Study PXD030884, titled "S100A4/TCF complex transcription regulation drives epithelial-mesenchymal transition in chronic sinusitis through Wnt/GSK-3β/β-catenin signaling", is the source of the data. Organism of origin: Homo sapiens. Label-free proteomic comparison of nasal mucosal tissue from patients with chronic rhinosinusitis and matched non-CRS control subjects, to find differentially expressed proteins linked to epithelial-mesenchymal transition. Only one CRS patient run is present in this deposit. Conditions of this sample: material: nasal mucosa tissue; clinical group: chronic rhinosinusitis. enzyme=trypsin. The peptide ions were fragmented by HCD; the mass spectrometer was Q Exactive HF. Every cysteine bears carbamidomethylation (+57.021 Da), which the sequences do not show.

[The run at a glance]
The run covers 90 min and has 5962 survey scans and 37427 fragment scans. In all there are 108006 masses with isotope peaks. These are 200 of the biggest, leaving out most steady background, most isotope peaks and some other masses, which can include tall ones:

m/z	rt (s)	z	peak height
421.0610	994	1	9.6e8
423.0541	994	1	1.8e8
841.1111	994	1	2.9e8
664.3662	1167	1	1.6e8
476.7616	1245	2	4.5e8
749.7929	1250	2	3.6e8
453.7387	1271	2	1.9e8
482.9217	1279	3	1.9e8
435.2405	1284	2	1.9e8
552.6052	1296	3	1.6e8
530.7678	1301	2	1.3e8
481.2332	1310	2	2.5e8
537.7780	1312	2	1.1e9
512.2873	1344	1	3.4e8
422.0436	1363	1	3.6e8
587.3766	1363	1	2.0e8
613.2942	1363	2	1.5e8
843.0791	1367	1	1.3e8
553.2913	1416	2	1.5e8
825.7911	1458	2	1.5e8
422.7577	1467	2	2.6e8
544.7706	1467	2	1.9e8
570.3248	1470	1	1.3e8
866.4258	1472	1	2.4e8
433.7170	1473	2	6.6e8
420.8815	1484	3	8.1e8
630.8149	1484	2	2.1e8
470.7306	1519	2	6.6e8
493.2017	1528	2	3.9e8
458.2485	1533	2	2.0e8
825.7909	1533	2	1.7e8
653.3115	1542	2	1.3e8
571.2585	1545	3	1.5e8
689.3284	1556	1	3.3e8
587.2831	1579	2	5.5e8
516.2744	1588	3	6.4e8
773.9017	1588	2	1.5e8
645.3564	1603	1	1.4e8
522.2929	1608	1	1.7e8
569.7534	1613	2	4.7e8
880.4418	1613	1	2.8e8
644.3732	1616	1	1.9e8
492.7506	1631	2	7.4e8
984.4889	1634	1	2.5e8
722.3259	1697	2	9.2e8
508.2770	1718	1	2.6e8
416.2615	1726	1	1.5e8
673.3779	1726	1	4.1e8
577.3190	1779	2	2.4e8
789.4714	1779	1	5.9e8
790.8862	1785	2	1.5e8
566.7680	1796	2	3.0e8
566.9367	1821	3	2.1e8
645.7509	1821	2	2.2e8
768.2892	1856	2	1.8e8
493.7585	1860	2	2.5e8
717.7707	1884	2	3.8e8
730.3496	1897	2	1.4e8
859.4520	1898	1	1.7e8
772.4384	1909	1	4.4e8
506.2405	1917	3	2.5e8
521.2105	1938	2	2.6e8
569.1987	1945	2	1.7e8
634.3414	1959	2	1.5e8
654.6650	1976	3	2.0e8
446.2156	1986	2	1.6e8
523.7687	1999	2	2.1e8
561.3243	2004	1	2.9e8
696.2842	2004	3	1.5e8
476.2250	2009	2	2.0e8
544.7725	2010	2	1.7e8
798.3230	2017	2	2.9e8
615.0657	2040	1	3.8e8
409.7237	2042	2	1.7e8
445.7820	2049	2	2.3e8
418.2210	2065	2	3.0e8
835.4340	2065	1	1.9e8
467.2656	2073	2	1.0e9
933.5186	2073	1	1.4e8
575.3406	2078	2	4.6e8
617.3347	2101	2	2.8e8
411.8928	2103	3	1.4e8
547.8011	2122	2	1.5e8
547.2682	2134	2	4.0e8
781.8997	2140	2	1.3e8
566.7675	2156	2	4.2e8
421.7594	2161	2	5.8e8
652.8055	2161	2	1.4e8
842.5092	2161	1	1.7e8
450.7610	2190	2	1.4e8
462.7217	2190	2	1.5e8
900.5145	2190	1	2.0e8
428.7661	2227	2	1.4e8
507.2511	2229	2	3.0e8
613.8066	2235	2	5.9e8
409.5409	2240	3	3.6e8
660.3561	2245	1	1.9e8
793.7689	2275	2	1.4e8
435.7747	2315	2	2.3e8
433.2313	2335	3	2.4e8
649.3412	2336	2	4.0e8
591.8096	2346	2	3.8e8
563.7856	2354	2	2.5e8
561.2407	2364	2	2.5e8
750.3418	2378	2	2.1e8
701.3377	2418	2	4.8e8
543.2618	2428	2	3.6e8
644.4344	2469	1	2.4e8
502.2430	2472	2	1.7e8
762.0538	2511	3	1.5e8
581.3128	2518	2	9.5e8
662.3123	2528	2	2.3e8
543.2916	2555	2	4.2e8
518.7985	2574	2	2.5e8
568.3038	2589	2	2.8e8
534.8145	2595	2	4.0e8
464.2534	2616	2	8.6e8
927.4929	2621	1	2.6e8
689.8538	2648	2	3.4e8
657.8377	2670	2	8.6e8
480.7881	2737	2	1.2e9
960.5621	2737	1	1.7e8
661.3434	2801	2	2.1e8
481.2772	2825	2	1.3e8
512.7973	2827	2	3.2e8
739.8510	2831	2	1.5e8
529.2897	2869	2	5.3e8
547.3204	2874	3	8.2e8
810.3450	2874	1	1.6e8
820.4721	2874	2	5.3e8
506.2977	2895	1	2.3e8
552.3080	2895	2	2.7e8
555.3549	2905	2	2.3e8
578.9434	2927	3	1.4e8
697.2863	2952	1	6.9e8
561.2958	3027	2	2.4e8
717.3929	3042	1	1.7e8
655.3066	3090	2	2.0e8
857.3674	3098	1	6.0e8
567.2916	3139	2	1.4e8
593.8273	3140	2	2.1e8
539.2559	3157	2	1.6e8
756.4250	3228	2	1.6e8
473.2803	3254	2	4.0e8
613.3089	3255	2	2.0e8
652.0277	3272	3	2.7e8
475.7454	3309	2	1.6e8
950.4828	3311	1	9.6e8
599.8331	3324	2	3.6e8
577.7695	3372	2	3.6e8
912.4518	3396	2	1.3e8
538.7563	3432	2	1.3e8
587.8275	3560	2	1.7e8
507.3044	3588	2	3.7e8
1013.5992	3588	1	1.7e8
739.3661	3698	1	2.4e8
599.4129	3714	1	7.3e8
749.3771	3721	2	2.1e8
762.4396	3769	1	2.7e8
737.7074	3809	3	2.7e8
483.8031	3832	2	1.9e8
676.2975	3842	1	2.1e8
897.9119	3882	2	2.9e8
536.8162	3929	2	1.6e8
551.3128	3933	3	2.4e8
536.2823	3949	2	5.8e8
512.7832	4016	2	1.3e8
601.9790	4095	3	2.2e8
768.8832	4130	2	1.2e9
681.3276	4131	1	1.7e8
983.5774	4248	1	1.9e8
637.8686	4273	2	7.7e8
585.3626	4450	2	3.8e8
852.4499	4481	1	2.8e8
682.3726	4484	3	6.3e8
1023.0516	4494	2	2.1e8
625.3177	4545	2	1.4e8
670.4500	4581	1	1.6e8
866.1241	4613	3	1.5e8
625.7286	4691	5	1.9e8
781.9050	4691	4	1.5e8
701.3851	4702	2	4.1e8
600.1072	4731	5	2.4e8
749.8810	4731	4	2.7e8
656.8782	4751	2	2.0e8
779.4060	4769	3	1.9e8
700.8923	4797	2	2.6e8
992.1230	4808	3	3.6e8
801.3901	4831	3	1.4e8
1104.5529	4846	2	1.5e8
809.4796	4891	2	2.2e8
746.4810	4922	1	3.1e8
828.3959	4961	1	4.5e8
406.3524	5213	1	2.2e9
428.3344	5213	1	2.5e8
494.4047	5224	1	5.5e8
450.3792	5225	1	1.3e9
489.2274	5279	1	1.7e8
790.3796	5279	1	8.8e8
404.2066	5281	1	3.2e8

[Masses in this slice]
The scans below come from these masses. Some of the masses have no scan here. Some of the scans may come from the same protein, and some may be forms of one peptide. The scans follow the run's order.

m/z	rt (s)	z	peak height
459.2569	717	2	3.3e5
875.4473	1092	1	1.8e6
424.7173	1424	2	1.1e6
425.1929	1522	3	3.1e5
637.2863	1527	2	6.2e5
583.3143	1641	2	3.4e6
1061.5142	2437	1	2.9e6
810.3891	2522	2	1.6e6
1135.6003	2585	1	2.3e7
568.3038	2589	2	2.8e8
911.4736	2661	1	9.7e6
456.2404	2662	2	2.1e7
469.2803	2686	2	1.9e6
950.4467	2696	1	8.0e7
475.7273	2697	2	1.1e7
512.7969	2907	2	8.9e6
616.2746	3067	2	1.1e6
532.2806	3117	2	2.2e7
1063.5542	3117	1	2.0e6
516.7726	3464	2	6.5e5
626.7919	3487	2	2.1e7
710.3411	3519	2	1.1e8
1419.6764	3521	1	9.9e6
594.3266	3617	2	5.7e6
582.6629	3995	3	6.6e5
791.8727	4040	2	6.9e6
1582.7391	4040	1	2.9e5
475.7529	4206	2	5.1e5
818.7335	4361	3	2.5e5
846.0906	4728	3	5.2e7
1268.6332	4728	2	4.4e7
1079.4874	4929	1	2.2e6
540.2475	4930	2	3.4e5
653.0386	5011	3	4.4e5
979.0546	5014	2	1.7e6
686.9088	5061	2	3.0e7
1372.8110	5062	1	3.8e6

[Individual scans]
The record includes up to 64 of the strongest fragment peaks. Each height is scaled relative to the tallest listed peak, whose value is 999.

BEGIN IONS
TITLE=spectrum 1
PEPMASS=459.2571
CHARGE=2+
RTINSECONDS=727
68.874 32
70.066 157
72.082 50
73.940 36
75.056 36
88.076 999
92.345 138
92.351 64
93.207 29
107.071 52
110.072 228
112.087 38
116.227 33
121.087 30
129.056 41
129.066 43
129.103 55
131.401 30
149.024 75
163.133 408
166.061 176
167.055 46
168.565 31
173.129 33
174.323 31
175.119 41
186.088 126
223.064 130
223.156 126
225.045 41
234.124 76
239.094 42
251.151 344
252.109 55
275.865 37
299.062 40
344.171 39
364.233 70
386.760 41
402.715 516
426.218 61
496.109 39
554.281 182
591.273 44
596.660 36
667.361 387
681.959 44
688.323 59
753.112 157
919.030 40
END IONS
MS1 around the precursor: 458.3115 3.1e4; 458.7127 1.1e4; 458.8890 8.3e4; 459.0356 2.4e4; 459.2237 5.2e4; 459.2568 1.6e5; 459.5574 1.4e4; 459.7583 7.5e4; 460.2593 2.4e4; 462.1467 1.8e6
Annotated peaks:
y1 +R 175.119
y3 +HN 426.218
y4 +Q 554.281
y5 +L 667.361
y6²⁺ +H 402.715
b2 +IH 251.151
b3 +L 364.233
a2 223.156
immonium H 110.072
immonium R-NH3 112.087
Call: IHLQHNR - confident, 98%

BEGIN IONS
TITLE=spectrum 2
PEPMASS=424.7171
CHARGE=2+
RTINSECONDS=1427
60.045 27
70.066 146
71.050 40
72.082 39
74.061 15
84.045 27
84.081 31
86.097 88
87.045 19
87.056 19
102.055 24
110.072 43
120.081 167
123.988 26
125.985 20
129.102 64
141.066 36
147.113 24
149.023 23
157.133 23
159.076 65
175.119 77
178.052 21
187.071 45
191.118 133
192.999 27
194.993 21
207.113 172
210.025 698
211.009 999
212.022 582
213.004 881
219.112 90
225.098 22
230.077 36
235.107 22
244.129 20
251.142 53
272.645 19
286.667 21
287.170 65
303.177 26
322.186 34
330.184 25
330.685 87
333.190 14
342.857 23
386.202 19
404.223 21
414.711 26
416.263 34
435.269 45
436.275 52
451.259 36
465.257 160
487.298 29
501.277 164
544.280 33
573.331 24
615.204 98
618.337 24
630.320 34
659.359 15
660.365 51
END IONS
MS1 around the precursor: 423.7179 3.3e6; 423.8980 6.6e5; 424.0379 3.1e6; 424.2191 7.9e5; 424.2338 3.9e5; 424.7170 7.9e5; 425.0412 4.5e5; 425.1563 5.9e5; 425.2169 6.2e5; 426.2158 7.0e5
Annotated peaks:
y1 +R 175.119
y3 +TG 333.190
y4 +A 404.223
y5 +P 501.277
y5²⁺ 251.142
y6 +E 630.320
b2 +AF 219.112
a2 191.118
immonium P 70.066
immonium T 74.061
immonium E-H2O 84.045
immonium E 102.055
immonium F 120.081
Call: AFEPATGR - fairly confident, 90%

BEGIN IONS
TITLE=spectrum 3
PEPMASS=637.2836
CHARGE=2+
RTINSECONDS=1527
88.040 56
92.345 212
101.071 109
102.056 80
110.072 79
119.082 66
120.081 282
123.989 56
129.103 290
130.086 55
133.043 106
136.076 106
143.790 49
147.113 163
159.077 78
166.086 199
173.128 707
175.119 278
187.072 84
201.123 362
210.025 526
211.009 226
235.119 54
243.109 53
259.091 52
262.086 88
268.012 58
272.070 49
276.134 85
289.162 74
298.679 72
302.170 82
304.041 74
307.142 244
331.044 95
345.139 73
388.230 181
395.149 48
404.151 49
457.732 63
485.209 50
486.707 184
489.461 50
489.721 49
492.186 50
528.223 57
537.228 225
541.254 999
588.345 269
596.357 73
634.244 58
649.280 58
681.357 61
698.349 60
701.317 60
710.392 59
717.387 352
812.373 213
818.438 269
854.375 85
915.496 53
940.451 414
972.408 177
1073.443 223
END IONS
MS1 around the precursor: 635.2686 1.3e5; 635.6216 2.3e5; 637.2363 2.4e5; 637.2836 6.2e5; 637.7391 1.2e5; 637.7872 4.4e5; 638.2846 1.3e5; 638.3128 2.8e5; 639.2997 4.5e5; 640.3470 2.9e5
Annotated peaks:
y1 +K 147.113
y2 +C 307.142
y4 +PH 541.254
y7 +DGV 812.373
y8 +C 972.408
y8²⁺ 486.707
y9 +T 1073.443
y9²⁺ 537.228
b2 +SL 201.123
b3 +T 302.170
b6 +CDG 634.244
y1-H2O 129.103
y1-NH3 130.086
y9-H2O²⁺ 528.223
a2 173.128
PHC internal 395.149
immonium D 88.040
immonium H 110.072
immonium C(cam) 133.043
Call: SLTCDGVPHCK - fairly confident, 90%

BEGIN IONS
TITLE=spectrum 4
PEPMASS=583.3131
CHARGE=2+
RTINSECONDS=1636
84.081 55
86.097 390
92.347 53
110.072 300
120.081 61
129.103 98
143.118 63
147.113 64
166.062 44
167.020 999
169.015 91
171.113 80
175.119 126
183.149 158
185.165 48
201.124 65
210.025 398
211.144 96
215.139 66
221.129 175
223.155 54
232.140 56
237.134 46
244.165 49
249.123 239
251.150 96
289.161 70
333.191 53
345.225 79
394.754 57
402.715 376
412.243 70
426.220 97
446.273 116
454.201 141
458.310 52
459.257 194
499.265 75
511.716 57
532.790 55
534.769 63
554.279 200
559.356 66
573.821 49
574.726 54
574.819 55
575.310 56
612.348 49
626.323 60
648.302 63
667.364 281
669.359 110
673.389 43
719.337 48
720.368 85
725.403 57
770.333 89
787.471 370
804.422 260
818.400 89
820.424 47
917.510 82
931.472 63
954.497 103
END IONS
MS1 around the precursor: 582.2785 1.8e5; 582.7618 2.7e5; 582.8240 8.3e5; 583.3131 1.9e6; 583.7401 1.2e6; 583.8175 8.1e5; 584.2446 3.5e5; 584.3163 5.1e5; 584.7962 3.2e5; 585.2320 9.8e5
Against scan 1, the neutral mass is about 248.11 Da heavier. Shared peaks include that scan's y1, y3, y4, y5 and y6²⁺. Shifted by that mass: that scan's b2 to 499.265 (b4 here), b3 to 612.348 (b5 here).
Annotated peaks:
y1 +R 175.119
y2 +N 289.161
y3 +H 426.220
y4 +Q 554.279
y5 +L 667.364
y6 +H 804.422
y6²⁺ 402.715
y7 +I 917.510
y7²⁺ 459.257
y8²⁺ +F 532.790
b2 +TF 249.123
b4 +IH 499.265
b5 +L 612.348
a2 221.129
immonium L/I 86.097
immonium H 110.072
immonium F 120.081
Call: TFIHLQHNR - confident, 99%

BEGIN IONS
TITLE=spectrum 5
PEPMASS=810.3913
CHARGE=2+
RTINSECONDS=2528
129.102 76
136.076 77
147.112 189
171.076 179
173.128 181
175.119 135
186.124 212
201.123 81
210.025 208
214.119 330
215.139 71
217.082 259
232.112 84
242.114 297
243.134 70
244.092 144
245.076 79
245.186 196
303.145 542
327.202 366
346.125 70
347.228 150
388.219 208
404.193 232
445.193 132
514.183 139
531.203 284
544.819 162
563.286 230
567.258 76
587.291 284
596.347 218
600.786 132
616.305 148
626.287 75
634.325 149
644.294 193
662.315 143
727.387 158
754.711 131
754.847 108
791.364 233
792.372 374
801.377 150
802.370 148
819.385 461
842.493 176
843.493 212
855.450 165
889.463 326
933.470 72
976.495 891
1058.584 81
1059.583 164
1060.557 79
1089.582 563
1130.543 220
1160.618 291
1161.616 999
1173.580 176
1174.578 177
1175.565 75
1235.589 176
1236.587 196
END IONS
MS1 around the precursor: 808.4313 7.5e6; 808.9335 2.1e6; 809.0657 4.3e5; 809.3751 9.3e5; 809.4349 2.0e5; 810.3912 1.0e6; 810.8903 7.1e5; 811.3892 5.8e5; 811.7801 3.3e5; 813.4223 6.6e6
Annotated peaks:
y1 +K 147.112
y3 +TV 347.228
y8 889.463
y9 +S 976.495
y10 +L 1089.582
y11 +A 1160.618
b2 +TD 217.082
b3 +E 346.125
b5 +NA 531.203
b6 +L 644.294
y1-H2O 129.102
b5-NH3 514.183
parent-H2O²⁺ 801.377
Call: TDENALSGNEELTVK - confident, 99%

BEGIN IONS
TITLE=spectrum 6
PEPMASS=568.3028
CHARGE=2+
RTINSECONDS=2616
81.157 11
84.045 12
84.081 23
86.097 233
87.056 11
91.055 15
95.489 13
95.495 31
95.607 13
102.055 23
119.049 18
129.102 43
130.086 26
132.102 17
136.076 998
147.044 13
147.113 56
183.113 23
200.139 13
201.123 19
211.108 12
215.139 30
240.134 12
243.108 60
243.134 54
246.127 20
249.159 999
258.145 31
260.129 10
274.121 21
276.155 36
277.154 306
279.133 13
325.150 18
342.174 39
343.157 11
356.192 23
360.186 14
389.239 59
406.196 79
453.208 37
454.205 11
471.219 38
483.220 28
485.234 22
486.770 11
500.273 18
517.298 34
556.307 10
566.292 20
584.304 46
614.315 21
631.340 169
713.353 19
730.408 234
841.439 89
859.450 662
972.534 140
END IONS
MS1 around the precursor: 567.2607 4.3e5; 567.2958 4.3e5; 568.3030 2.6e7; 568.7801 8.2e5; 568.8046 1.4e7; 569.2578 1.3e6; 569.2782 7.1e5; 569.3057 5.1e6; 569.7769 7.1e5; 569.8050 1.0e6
Annotated peaks:
y1 +K 147.113
y2 +E 276.155
y3 +L 389.239
y4 +Q 517.298
y5 +N 631.340
y6 +V 730.408
y7 +E 859.450
y8 +L 972.534
y8²⁺ 486.770
b2 +YL 277.154
b3 +E 406.196
y1-H2O 129.102
y1-NH3 130.086
y2-H2O 258.145
y4-NH3 500.273
y5-NH3 614.315
y7-H2O 841.439
a2 249.159
LE-CO internal 215.139
NQ internal 243.108
LE internal 243.134
VNQ internal 342.174
NQL internal 356.192
EVNQ internal 471.219
NQLE internal 485.234
immonium E-H2O 84.045
immonium K-NH3 84.081
immonium L/I 86.097
immonium N 87.056
immonium E 102.055
immonium Y 136.076
Call: YLEVNQLEK - confident, 99%

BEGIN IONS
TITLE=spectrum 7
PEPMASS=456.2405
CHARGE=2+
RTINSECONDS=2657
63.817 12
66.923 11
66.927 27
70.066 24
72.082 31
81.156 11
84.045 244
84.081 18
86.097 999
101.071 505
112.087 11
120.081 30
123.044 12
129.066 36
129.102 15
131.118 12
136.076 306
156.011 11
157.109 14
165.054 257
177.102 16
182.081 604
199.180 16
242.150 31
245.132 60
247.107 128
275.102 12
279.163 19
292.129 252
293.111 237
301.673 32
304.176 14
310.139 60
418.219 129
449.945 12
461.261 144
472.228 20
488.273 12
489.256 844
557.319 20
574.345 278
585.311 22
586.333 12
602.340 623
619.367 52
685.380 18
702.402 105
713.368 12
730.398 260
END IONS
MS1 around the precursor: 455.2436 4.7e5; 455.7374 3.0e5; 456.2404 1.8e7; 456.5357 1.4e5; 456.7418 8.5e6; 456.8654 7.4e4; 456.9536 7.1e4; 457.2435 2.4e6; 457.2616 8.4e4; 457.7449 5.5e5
Annotated peaks:
y1 +Y 182.081
y2 +Q 310.139
b2 +RF 304.176
b3 +N 418.219
b4 +A 489.256
b4²⁺ 245.132
b5 +L 602.340
b5²⁺ 301.673
b6 +Q 730.398
y2-H2O 292.129
y2-NH3 293.111
b4-NH3 472.228
b5-NH3 585.311
b6-NH3 713.368
a4 461.261
a5 574.345
a6 702.402
LQ internal 242.150
immonium Q-NH3 84.045
immonium L/I 86.097
immonium Q 101.071
immonium R-NH3 112.087
immonium F 120.081
immonium Y 136.076
Call: RFNALQY - confident, 98%

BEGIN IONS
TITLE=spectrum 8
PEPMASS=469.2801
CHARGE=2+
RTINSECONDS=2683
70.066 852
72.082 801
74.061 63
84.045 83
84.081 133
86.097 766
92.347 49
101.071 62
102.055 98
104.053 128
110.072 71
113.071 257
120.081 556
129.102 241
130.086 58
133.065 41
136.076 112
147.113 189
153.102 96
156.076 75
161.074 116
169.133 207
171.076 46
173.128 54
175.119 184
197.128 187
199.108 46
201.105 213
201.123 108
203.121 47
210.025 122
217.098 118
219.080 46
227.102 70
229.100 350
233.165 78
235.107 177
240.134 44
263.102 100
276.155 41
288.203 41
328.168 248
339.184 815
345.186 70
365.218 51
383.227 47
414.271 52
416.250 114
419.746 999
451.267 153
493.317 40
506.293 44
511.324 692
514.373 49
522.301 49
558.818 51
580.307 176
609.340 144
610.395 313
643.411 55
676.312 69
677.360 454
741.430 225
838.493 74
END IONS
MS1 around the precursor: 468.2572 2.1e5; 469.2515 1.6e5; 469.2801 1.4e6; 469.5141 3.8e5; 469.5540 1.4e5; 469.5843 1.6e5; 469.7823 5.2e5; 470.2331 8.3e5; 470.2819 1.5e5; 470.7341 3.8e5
Annotated peaks:
y1 +K 147.113
y4 +PGI 414.271
y5 +P 511.324
y6 +V 610.395
y7 +M 741.430
y8 +P 838.493
y8²⁺ 419.746
b2 +VP 197.128
b3 +M 328.168
y1-H2O 129.102
y1-NH3 130.086
a2 169.133
PM-CO internal 201.105
PM internal 229.100
PPGI internal 365.218
immonium P 70.066
immonium V 72.082
immonium K-NH3 84.081
immonium L/I 86.097
immonium M 104.053
Call: VPMVPPGIK - confident, 99%

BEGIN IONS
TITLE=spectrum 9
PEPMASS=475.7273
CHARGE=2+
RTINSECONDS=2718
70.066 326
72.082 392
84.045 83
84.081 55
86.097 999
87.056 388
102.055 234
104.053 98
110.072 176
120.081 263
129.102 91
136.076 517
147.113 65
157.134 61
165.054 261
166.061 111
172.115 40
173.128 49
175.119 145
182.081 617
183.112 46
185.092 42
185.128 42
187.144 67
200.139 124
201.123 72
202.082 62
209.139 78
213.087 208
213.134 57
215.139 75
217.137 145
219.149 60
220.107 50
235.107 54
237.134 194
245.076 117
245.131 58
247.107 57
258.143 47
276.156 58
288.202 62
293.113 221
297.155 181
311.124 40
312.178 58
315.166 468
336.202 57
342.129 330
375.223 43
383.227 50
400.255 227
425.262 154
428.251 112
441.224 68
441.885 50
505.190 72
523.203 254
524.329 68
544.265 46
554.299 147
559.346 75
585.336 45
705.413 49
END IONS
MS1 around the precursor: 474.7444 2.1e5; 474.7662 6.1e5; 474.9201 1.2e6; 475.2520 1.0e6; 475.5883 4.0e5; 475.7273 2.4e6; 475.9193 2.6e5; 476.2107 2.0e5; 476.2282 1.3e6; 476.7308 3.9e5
Annotated peaks:
y1 +Y 182.081
y2 +E 311.124
y4 +PD 523.203
b2 +IS 201.123
b3 +N 315.166
b4 +I 428.251
y2-H2O 293.113
y4-H2O 505.190
b2-H2O 183.112
b3-H2O 297.155
a2 173.128
a4 400.255
PD-CO internal 185.092
SN internal 202.082
PD internal 213.087
DE internal 245.076
PDE internal 342.129
immonium P 70.066
immonium E-H2O 84.045
immonium L/I 86.097
immonium N 87.056
immonium E 102.055
immonium Y 136.076
Call: ISNIPDEY - confident, 98%

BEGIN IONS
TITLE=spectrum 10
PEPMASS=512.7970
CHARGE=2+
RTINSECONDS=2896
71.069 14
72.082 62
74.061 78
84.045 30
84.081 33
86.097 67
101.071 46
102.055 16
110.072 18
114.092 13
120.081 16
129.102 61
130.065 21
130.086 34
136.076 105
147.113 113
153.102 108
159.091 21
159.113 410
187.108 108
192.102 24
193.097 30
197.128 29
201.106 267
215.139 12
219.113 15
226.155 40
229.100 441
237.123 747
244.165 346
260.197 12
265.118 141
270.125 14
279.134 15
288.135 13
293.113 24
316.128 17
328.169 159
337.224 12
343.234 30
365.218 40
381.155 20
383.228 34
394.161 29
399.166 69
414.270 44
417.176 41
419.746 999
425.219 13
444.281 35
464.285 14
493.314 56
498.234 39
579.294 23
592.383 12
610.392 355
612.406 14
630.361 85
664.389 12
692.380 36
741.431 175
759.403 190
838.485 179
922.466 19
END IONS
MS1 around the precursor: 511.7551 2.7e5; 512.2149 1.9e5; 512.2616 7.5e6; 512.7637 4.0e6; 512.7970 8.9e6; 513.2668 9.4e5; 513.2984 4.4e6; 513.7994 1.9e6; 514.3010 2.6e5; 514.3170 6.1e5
Relative to scan 8, this peptide measures about 87.03 Da heavier. Shared peaks include that scan's y1, y4, y6, y7, y8 and y8²⁺.
Annotated peaks:
y1 +K 147.113
y2 +I 260.197
y4 +PG 414.270
y6 +VP 610.392
y7 +M 741.431
y8 +P 838.485
y8²⁺ 419.746
b2 +SV 187.108
y1-H2O 129.102
y1-NH3 130.086
a2 159.113
VP internal 197.128
PM-CO internal 201.106
PM internal 229.100
VPM internal 328.169
PPGI internal 365.218
PMVP internal 425.219
PMVPPG internal 579.294
immonium V 72.082
immonium K-NH3 84.081
immonium L/I 86.097
Call: SVPMVPPGIK - confident, 99%

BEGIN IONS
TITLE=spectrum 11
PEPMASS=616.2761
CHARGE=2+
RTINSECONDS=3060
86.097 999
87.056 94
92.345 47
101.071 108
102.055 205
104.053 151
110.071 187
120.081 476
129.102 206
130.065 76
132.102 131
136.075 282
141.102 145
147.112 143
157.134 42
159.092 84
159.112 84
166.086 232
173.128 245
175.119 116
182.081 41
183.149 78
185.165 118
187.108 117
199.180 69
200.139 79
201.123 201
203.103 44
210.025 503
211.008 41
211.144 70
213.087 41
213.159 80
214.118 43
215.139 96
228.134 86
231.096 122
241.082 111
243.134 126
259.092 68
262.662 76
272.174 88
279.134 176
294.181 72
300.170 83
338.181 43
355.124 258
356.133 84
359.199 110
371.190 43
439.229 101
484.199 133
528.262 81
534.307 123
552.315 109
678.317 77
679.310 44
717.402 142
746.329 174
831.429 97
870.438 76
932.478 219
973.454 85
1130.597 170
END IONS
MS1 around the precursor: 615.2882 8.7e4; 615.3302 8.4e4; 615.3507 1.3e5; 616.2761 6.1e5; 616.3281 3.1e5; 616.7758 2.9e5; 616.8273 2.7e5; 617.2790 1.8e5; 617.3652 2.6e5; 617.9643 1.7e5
Annotated peaks:
y1 +L 132.102
y4 +HQM 528.262
y6 +SM 746.329
y8 +NL 973.454
b2 +EE 259.092
b2-H2O 241.082
b3-H2O 355.124
a1 102.055
a2 231.096
SMHQ internal 484.199
immonium L/I 86.097
immonium N 87.056
immonium Q 101.071
immonium M 104.053
immonium H 110.071
Call: EENLSMHQML - tentative, 60%

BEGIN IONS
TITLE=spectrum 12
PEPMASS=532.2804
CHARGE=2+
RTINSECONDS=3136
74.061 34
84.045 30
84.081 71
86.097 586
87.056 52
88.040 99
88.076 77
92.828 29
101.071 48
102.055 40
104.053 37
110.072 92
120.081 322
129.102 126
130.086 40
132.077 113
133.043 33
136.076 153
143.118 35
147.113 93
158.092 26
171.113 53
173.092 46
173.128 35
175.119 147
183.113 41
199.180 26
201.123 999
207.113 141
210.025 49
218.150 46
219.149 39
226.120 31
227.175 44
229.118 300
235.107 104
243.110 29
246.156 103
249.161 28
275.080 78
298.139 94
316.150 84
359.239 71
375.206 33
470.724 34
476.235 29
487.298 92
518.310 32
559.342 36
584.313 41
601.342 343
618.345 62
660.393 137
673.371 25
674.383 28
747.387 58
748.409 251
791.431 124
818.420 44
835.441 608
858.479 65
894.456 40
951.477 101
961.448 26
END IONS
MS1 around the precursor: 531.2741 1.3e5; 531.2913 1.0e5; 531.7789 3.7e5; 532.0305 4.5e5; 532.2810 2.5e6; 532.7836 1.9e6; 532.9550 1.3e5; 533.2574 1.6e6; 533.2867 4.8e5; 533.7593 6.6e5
Annotated peaks:
y1 +R 175.119
y2 +A 246.156
y3 +I 359.239
y4 +Q 487.298
y5 +N 601.342
y6 +F 748.409
y7 +S 835.441
b2 +DL 229.118
b3 +S 316.150
y1-NH3 158.092
y5-NH3 584.313
b3-H2O 298.139
a1 88.040
a2 201.123
SF-CO internal 207.113
SF internal 235.107
NQ internal 243.110
immonium Q-NH3 84.045
immonium L/I 86.097
immonium N 87.056
immonium Q 101.071
immonium F 120.081
Call: DLSFNQIAR - confident, 99%

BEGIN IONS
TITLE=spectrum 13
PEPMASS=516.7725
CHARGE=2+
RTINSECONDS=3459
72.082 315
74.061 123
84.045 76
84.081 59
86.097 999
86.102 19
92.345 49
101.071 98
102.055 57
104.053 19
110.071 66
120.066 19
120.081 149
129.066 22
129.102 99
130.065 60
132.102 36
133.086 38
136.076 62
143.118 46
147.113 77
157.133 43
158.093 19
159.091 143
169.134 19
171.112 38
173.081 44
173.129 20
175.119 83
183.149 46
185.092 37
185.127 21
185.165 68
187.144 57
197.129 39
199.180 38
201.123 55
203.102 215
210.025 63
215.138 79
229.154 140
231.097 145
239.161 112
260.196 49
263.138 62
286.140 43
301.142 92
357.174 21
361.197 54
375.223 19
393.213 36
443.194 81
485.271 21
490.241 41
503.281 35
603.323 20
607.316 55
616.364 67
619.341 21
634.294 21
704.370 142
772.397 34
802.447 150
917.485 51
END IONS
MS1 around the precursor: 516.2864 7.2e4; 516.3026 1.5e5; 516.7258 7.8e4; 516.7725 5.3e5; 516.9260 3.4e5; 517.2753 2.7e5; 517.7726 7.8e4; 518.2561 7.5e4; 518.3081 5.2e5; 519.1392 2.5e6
Annotated peaks:
y1 +K 147.113
y2 +L 260.196
y3 +D 375.223
y4 +Q 503.281
y5 +L 616.364
y6 +W 802.447
b2 +TE 231.097
y1-H2O 129.102
y4-H2O 485.271
y6-NH3²⁺ 393.213
a1 74.061
a2 203.102
LQD internal 357.174
immonium E-H2O 84.045
immonium K-NH3 84.081
immonium L/I 86.097
immonium Q 101.071
immonium E 102.055
immonium W 159.091
Call: TEWLQDLK - fairly confident, 95%

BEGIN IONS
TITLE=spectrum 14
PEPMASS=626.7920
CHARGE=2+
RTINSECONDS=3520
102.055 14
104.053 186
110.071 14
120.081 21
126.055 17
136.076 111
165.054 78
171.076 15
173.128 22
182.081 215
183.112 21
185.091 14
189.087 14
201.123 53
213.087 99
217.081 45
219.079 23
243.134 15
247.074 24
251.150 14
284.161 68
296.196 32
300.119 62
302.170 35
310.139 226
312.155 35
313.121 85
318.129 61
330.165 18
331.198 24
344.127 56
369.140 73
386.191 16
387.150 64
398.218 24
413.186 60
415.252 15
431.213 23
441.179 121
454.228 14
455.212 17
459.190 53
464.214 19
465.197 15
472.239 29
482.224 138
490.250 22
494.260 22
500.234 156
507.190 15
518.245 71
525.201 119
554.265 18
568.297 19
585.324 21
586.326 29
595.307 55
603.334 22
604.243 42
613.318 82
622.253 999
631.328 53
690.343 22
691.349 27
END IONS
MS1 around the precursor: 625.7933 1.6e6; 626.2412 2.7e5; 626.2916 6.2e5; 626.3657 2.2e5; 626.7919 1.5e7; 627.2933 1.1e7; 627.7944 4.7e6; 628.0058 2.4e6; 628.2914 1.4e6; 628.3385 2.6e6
Annotated peaks:
y1 +Y 182.081
y2 +M 313.121
y4 +PD 525.201
y5 +P 622.253
b2 +IS 201.123
b3 +E 330.165
b4 +T 431.213
b5 +S 518.245
b6 +L 631.328
y4-H2O 507.190
y5-H2O 604.243
b2-H2O 183.112
b3-H2O 312.155
b5-H2O 500.234
b6-H2O 613.318
a2 173.128
a3 302.170
a5 490.250
a6 603.334
TS-H2O internal 171.076
PD-CO internal 185.091
TS internal 189.087
PD internal 213.087
SE internal 217.081
DM-CO internal 219.079
DM internal 247.074
SET-H2O internal 300.119
PPD internal 310.139
SET internal 318.129
PDM internal 344.127
PPDM internal 441.179
immonium E 102.055
immonium M 104.053
immonium Y 136.076
Call: ISETSLPPDMY - confident, 99%

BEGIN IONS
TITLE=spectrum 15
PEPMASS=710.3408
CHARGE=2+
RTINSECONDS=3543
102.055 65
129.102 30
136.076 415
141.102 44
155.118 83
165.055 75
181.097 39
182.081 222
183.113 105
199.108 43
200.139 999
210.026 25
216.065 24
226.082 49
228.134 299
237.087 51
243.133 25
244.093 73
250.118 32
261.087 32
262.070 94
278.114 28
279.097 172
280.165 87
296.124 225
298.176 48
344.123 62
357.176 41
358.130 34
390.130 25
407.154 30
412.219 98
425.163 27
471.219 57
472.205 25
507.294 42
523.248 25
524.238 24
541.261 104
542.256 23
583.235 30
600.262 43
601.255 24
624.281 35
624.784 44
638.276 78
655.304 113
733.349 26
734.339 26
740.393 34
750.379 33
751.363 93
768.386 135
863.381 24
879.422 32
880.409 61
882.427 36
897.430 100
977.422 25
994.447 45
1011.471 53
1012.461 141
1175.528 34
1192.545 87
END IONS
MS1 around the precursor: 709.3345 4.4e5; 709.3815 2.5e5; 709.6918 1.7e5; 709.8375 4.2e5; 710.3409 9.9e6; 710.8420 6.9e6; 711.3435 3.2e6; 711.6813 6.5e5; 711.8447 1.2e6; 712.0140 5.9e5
Annotated peaks:
y1 +Y 182.081
y2 +N 296.124
y3 +E 425.163
y8 994.447
y10 +PT 1192.545
b2 +NI 228.134
b7 768.386
b8 +N 882.427
y2-H2O 278.114
y2-NH3 279.097
y3-H2O 407.154
y8-NH3 977.422
y10-NH3 1175.528
b5-H2O 507.294
b7-H2O 750.379
b7-NH3 751.363
a2 200.139
a7 740.393
PT-H2O internal 181.097
PT internal 199.108
NE-H2O internal 226.082
LE internal 243.133
NE internal 244.093
PTV-H2O internal 280.165
PTV internal 298.176
ENL internal 357.176
PTVN internal 412.219
NENL internal 471.219
PTVNE internal 541.261
PTVNEN internal 655.304
immonium E 102.055
immonium Y 136.076
Call: NIPTVNENLENY - confident, 99%

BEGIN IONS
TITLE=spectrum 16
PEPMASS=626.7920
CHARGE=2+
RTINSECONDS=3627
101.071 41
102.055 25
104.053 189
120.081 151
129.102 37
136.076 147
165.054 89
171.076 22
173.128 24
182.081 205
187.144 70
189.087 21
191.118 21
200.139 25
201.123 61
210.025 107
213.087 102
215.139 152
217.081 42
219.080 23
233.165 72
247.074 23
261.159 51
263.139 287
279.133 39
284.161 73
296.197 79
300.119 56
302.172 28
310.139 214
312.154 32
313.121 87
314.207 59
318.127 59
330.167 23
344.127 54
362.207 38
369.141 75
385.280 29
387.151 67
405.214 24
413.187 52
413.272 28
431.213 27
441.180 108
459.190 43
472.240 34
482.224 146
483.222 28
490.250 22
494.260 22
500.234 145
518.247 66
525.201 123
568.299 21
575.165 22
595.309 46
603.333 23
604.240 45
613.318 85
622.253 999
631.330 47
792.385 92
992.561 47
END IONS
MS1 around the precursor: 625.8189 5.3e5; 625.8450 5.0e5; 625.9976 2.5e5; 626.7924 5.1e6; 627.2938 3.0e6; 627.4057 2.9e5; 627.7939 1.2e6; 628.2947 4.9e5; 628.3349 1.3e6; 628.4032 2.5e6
The same precursor as scan 14, but 2 min later. Recurring here: that scan's b3, b4, b5, b6, y1, y2, y4 and y5.
Annotated peaks:
y1 +Y 182.081
y2 +M 313.121
y4 +PD 525.201
y5 +P 622.253
b2 +IS 201.123
b3 +E 330.167
b4 +T 431.213
b5 +S 518.247
b6 +L 631.330
y5-H2O 604.240
b3-H2O 312.154
b5-H2O 500.234
b6-H2O 613.318
a2 173.128
a3 302.172
a5 490.250
a6 603.333
TS-H2O internal 171.076
TS internal 189.087
PD internal 213.087
SE internal 217.081
DM-CO internal 219.080
DM internal 247.074
SET-H2O internal 300.119
PPD internal 310.139
SET internal 318.127
PDM internal 344.127
PPDM internal 441.180
immonium E 102.055
immonium M 104.053
immonium Y 136.076
Call: ISETSLPPDMY - confident, 99%

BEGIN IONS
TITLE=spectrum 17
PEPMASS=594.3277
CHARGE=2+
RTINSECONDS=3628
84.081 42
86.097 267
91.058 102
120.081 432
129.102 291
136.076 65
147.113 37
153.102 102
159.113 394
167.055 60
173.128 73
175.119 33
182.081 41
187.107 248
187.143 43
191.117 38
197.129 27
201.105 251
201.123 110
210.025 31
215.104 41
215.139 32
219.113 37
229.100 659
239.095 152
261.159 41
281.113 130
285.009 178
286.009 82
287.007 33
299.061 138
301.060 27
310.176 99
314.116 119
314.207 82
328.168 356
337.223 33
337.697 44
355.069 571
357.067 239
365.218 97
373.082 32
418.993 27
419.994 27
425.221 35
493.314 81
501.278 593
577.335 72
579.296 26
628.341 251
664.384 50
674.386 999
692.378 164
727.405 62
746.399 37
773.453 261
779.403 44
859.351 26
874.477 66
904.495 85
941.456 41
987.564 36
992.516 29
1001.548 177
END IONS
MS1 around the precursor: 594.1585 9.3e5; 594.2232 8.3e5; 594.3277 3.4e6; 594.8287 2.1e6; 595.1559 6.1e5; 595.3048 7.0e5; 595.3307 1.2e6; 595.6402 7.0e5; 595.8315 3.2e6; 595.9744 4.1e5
Compared with scan 10, this peptide measures about 163.06 Da heavier. The peaks in common include scan 10's b2. Shifted by that mass: that scan's y1 to 310.176 (y2 here), y4 to 577.335 (y5 here), y6 to 773.453 (y7 here), y7 to 904.495 (y8 here), y8 to 1001.548 (y9 here).
Annotated peaks:
y1 +Y 182.081
y2 +K 310.176
y5 +PGI 577.335
y6 +P 674.386
y6²⁺ 337.697
y7 +V 773.453
y8 +M 904.495
y9 +P 1001.548
y9²⁺ 501.278
b2 +SV 187.107
a2 159.113
VPM internal 328.168
PPGI internal 365.218
PMVP internal 425.221
PPGIK internal 493.314
PMVPPG internal 579.296
immonium K-NH3 84.081
immonium L/I 86.097
immonium Y 136.076
Call: SVPMVPPGIKY - confident, 99%

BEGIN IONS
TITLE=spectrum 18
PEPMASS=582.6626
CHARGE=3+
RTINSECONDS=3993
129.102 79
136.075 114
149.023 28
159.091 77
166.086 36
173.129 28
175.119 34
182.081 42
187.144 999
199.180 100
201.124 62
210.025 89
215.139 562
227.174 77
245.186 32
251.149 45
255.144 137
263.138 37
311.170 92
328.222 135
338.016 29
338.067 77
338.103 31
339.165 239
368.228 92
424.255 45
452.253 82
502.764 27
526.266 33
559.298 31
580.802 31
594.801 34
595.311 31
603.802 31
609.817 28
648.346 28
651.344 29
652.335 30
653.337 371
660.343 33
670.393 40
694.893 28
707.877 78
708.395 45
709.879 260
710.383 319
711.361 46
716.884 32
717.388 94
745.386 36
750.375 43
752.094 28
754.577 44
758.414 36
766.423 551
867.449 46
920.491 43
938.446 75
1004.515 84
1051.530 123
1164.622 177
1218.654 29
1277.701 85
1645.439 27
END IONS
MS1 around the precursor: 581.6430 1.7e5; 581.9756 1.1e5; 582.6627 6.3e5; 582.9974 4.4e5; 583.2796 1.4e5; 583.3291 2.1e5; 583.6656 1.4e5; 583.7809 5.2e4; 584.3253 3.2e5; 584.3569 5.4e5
Annotated peaks:
y2 +HV 255.144
y3 +L 368.228
y7 867.449
y8 +H 1004.515
y8²⁺ 502.764
y9²⁺ +L 559.298
y10²⁺ +T 609.817
y11²⁺ +S 653.337
y12²⁺ +I 709.879
y13²⁺ +L 766.423
b2 +TL 215.139
b3 +L 328.222
a2 187.144
IS-CO internal 173.129
LL-CO internal 199.180
IS internal 201.124
LL internal 227.174
LH internal 251.149
y12²⁺ isotope 710.383
Call: TLLISTLHRPMDLHV - confident, 99%

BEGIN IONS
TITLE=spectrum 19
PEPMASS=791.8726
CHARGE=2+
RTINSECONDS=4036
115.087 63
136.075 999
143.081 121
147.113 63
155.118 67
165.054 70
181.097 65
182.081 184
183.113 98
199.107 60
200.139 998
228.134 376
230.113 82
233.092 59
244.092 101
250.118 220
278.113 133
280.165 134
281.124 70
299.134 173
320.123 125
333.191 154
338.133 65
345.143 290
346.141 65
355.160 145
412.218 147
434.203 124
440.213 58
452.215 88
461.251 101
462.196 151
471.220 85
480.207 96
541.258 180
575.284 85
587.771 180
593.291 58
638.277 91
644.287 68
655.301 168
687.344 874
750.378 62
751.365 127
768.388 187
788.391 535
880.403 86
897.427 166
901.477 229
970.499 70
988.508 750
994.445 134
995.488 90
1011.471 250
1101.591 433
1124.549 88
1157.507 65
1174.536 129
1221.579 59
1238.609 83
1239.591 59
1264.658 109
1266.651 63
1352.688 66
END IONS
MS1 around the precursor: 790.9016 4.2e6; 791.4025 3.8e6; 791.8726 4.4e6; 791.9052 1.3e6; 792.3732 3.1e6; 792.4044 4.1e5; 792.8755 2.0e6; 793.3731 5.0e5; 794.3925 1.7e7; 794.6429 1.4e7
Compared with scan 15, this peptide measures about 163.06 Da heavier. Recurring here: that scan's b2, b7 and y1. Moved by the same mass: scan 15's y8 to 1157.507 (y9 here).
Annotated peaks:
y1 +Y 182.081
y2 +Y 345.143
y9 1157.507
b2 +NI 228.134
b7 768.388
b10 +NLE 1124.549
b11 +N 1238.609
b7-H2O 750.378
b7-NH3 751.365
b11-NH3 1221.579
a2 200.139
PTVN internal 412.218
NENL internal 471.220
PTVNE internal 541.258
PTVNEN internal 655.301
immonium Y 136.075
Call: NIPTVNENLENYY - fairly confident, 90%; else NIPTVNENELNYY - doubtful, 5%
The order of two neighbouring residues is in doubt.

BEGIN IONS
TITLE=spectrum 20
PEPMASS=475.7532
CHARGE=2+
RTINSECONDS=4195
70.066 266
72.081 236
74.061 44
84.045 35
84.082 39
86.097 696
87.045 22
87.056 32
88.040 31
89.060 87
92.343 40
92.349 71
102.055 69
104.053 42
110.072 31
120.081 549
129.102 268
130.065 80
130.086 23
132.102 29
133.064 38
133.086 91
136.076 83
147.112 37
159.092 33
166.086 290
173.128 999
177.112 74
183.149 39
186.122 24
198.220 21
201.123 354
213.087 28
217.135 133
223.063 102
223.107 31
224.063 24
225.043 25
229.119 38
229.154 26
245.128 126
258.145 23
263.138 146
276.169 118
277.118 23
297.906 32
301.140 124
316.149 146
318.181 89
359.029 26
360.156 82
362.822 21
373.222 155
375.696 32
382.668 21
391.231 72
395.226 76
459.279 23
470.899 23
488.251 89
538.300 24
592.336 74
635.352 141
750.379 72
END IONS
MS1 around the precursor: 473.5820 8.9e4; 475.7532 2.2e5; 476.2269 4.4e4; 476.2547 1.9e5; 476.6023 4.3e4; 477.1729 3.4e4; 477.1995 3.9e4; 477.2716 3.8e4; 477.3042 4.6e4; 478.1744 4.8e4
Annotated peaks:
y1 +F 166.086
y2 +P 263.138
y3 +K 391.231
y4 +F 538.300
y5 +P 635.352
y5²⁺ 318.181
y6 +D 750.379
y6²⁺ 375.696
b2 +SL 201.123
b3 +D 316.149
y2-H2O 245.128
y3-H2O 373.222
a2 173.128
DP internal 213.087
LD internal 229.119
FK internal 276.169
DPF internal 360.156
DPFK internal 488.251
immonium P 70.066
immonium K-NH3 84.082
immonium L/I 86.097
immonium D 88.040
immonium F 120.081
Call: SLDPFKPF - confident, 99%

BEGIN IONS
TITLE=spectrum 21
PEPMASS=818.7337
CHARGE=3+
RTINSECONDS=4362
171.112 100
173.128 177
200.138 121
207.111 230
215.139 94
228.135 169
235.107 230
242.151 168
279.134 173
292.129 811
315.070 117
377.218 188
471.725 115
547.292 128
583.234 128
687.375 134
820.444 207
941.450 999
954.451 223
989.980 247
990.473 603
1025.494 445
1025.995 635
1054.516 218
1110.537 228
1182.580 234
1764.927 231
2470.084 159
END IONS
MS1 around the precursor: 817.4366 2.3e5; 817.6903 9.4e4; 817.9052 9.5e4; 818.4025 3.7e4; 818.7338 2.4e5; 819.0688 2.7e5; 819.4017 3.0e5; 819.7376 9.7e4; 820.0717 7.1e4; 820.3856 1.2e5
Annotated peaks:
y9 941.450
y10 +L 1054.516
y11 +Q 1182.580
y18²⁺ 954.451
y19²⁺ +A 989.980
y20²⁺ +A 1025.494
y22²⁺ +GL 1110.537
b2 +YA 235.107
b3 +G 292.129
b6 +LAA 547.292
a2 207.111
GL internal 171.112
IQ internal 242.151
y20²⁺ isotope 1025.995
Call: YAGLAASMAGEHIQLPGGSFGYTR - fairly confident, 90%

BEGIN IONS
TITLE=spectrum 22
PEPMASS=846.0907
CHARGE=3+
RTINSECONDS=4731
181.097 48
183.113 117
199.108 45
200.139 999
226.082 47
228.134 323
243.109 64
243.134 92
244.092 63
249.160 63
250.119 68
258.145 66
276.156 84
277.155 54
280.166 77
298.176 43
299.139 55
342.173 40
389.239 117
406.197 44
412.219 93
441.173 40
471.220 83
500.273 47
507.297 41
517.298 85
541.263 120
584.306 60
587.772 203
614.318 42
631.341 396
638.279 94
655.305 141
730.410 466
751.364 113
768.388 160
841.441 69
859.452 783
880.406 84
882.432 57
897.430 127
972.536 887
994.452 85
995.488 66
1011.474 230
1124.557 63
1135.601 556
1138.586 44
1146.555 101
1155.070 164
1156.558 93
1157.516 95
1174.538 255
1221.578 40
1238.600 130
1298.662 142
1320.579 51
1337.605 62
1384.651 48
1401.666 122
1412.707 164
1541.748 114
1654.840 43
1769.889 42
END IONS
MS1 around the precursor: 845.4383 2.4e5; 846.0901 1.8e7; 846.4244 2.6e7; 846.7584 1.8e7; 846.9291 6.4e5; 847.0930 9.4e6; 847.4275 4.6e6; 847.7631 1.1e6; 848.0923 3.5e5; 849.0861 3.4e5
Against scan 19, this peptide measures about 953.52 Da heavier. The peaks in common include that scan's b2, b7, b10 and b11. Shifted by that mass: scan 19's y1 to 1135.601 (y9 here), y2 to 1298.662 (y10 here).
Annotated peaks:
y2 +EK 276.156
y3 +L 389.239
y4 +Q 517.298
y5 +N 631.341
y6 +V 730.410
y7 +E 859.452
y8 +L 972.536
y9 +Y 1135.601
y10 +Y 1298.662
y11 +N 1412.707
y12 +E 1541.748
y13 +L 1654.840
y19²⁺ 1155.070
b2 +NI 228.134
b7 768.388
b8 +N 882.432
b10 +LE 1124.557
b11 +N 1238.600
b12 +Y 1401.666
y2-H2O 258.145
y4-NH3 500.273
y5-NH3 614.318
y7-H2O 841.441
y19-NH3²⁺ 1146.555
b5-H2O 507.297
b7-NH3 751.364
b11-NH3 1221.578
a2 200.139
PT-H2O internal 181.097
PT internal 199.108
NE-H2O internal 226.082
NQ internal 243.109
LE internal 243.134
NE internal 244.092
YL-CO internal 249.160
YL internal 277.155
PTV-H2O internal 280.166
PTV internal 298.176
YLE internal 406.197
PTVN internal 412.219
NYY internal 441.173
NENL internal 471.220
PTVNE internal 541.263
PTVNEN internal 655.305
Call: NIPTVNENLENYYLEVNQLEK - confident, 99%

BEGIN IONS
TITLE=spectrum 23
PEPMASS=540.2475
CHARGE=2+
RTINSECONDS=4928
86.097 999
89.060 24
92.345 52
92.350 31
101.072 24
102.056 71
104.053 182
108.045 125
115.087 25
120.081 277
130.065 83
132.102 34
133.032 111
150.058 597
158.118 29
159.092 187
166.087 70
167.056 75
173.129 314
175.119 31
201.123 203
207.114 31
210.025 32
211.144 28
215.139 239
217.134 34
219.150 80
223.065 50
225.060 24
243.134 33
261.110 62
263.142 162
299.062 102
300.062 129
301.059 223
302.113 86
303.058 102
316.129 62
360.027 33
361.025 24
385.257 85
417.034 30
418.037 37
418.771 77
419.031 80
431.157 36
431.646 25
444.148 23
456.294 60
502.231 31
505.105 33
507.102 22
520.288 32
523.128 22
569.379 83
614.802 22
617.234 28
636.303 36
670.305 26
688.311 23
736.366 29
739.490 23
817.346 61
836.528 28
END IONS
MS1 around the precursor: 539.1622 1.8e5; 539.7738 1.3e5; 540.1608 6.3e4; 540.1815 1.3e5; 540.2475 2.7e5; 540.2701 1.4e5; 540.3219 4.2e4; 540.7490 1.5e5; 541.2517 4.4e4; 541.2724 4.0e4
Annotated peaks:
y1 +M 150.058
y2 +L 263.142
b2 +TV 201.123
b4 +WD 502.231
b5 +W 688.311
b6 +E 817.346
b5-H2O 670.305
a2 173.129
EL-CO internal 215.139
EL internal 243.134
WD internal 302.113
WE internal 316.129
DWE internal 431.157
WDWE internal 617.234
immonium L/I 86.097
immonium E 102.056
immonium M 104.053
immonium W 159.092
Call: TVWDWELM - confident, 98%

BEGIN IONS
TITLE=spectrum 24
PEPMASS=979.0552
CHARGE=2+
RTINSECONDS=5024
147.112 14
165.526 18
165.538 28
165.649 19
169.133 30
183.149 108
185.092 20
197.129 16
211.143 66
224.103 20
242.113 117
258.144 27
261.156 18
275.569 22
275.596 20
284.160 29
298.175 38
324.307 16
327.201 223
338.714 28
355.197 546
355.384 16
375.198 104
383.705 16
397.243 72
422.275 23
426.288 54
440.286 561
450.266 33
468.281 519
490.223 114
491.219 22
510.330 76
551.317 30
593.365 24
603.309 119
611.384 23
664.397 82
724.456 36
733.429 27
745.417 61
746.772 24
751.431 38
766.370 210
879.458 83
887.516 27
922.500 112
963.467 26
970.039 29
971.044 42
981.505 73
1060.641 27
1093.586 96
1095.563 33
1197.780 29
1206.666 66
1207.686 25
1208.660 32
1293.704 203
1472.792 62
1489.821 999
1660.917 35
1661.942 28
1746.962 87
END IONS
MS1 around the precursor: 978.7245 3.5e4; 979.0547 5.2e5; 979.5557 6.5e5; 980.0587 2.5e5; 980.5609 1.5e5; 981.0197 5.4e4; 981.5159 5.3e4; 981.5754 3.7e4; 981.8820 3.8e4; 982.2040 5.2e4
Annotated peaks:
y1 +K 147.112
y2 +N 261.156
y3 +N 375.198
y4 +D 490.223
y5 +L 603.309
y6 +Y 766.370
y7 +L 879.458
y9 +LT 1093.586
y10 +L 1206.666
y11 +S 1293.704
y13 +PV 1489.821
y13²⁺ 745.417
y16 +SGL 1746.962
y17²⁺ +P 922.500
b2 +LP 211.143
b3 +S 298.175
b4 +G 355.197
b5 +L 468.281
b7 +PV 664.397
b8 +S 751.431
y8-NH3 963.467
y13-NH3 1472.792
b5-H2O 450.266
b8-H2O 733.429
b11-H2O 1060.641
a2 183.149
a4 327.201
a5 440.286
parent-H2O²⁺ 970.039
PV-CO internal 169.133
PS internal 185.092
PV internal 197.129
PSG-H2O internal 224.103
PSG internal 242.113
SGL internal 258.144
PVS internal 284.160
LPVS internal 397.243
PVSLL internal 510.330
PSGLPV internal 551.317
Call: LPSGLPVSLLTLYLDNNK - confident, 99%

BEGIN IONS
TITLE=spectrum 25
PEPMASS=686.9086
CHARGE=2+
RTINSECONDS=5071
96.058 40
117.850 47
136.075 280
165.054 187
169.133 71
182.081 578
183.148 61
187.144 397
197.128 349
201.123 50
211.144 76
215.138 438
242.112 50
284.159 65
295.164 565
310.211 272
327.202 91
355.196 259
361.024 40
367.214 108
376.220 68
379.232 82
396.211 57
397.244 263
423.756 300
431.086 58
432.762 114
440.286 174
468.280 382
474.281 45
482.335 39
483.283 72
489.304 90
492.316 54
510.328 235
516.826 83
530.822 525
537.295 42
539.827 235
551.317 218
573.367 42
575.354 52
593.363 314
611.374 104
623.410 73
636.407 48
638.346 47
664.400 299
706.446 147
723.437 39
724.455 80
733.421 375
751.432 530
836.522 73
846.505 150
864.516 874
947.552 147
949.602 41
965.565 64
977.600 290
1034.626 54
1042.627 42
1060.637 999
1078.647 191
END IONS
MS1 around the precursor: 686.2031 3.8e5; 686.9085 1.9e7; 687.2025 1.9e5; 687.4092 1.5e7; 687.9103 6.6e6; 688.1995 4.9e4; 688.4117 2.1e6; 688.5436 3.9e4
Compared with scan 24, the neutral mass is about 584.29 Da lighter. Shared peaks include that scan's b2, b4, b5, b7 and b8. Shifted by that mass: that scan's y6 to 182.081 (y1 here), y7 to 295.164 (y2 here).
Annotated peaks:
y1 +Y 182.081
y2 +L 295.164
y3 +T 396.211
b2 +LP 211.144
b4 +SG 355.196
b5 +L 468.280
b7 +PV 664.400
b8 +S 751.432
b9 +L 864.516
b10 +L 977.600
b11 +T 1078.647
b8-H2O 733.421
b9-H2O 846.505
b11-H2O 1060.637
a2 183.148
a4 327.202
a5 440.286
a7 636.407
a8 723.437
a9 836.522
a10 949.602
PV-CO internal 169.133
LT-CO internal 187.144
PV internal 197.128
SL internal 201.123
LT internal 215.138
PSG internal 242.112
PVS internal 284.159
LPV internal 310.211
LPVS internal 397.244
PVSLL internal 510.328
PSGLPV internal 551.317
PVSLLT internal 611.374
immonium Y 136.075
Call: LPSGLPVSLLTLY - confident, 98%

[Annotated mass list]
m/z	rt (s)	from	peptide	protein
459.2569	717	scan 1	IHLQHNR	LUM
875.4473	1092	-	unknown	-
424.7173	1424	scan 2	AFEPATGR	ALDH9A1
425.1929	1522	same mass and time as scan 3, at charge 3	SLTCDGVPHCK	LRP1
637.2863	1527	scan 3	SLTCDGVPHCK	LRP1
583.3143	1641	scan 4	TFIHLQHNR	LUM
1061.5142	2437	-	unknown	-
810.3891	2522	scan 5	TDENALSGNEELTVK	HSP90B1
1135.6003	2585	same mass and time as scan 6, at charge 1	YLEVNQLEK	LUM
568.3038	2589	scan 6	YLEVNQLEK	LUM
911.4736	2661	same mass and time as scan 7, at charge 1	RFNALQY	LUM
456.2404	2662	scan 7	RFNALQY	LUM
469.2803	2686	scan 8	VPMVPPGIK	LUM
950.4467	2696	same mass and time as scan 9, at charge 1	ISNIPDEY	LUM
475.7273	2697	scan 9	ISNIPDEY	LUM
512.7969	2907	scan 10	SVPMVPPGIK	LUM
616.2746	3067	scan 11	EENLSMHQML (uncertain)	TPM1 (or a close relative), if the peptide is right
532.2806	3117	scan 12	DLSFNQIAR	LUM
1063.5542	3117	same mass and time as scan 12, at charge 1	DLSFNQIAR	LUM
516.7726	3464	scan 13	TEWLQDLK	RRBP1
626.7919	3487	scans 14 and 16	ISETSLPPDMY	LUM
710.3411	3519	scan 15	NIPTVNENLENY	LUM
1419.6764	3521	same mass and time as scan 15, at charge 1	NIPTVNENLENY	LUM
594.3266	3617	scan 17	SVPMVPPGIKY	LUM
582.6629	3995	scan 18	TLLISTLHRPMDLHV	LRP1
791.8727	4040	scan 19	NIPTVNENLENYY	LUM
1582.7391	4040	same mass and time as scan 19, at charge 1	NIPTVNENLENYY	LUM
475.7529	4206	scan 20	SLDPFKPF	LRP1
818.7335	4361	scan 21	YAGLAASMAGEHIQLPGGSFGYTR	ALDH9A1
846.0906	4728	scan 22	NIPTVNENLENYYLEVNQLEK	LUM
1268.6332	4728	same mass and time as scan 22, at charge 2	NIPTVNENLENYYLEVNQLEK	LUM
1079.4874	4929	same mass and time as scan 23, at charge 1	TVWDWELM	HSP90B1
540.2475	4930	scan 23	TVWDWELM	HSP90B1
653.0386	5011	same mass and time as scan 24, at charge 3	LPSGLPVSLLTLYLDNNK	LUM
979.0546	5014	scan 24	LPSGLPVSLLTLYLDNNK	LUM
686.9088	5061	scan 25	LPSGLPVSLLTLY	LUM
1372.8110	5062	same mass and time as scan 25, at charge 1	LPSGLPVSLLTLY	LUM

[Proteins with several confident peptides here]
- Scans 1, 4, 6, 7, 8, 9, 10, 12, 14, 15, 16, 17, 19, 22, 24 and 25: 15 peptides of Lumican (LUM, P51884). These scans cover residues 60-70, 162-170, 190-224, 227-233, 268-288 and 316-326 of its 338 residues.
- Scans 2 and 21: 2 peptides of 4-trimethylaminobutyraldehyde dehydrogenase (ALDH9A1, P49189). These scans cover residues 31-38 and 120-143 of its 494 residues.
- Scans 3, 18 and 20: 3 peptides of Prolow-density lipoprotein receptor-related protein 1 (LRP1, Q07954). These scans cover residues 1263-1270, 2541-2551 and 3266-3280 of its 4544 residues.
- Scans 5 and 23: 2 peptides of Endoplasmin (HSP90B1, P14625). These scans cover residues 121-135 and 329-336 of its 803 residues.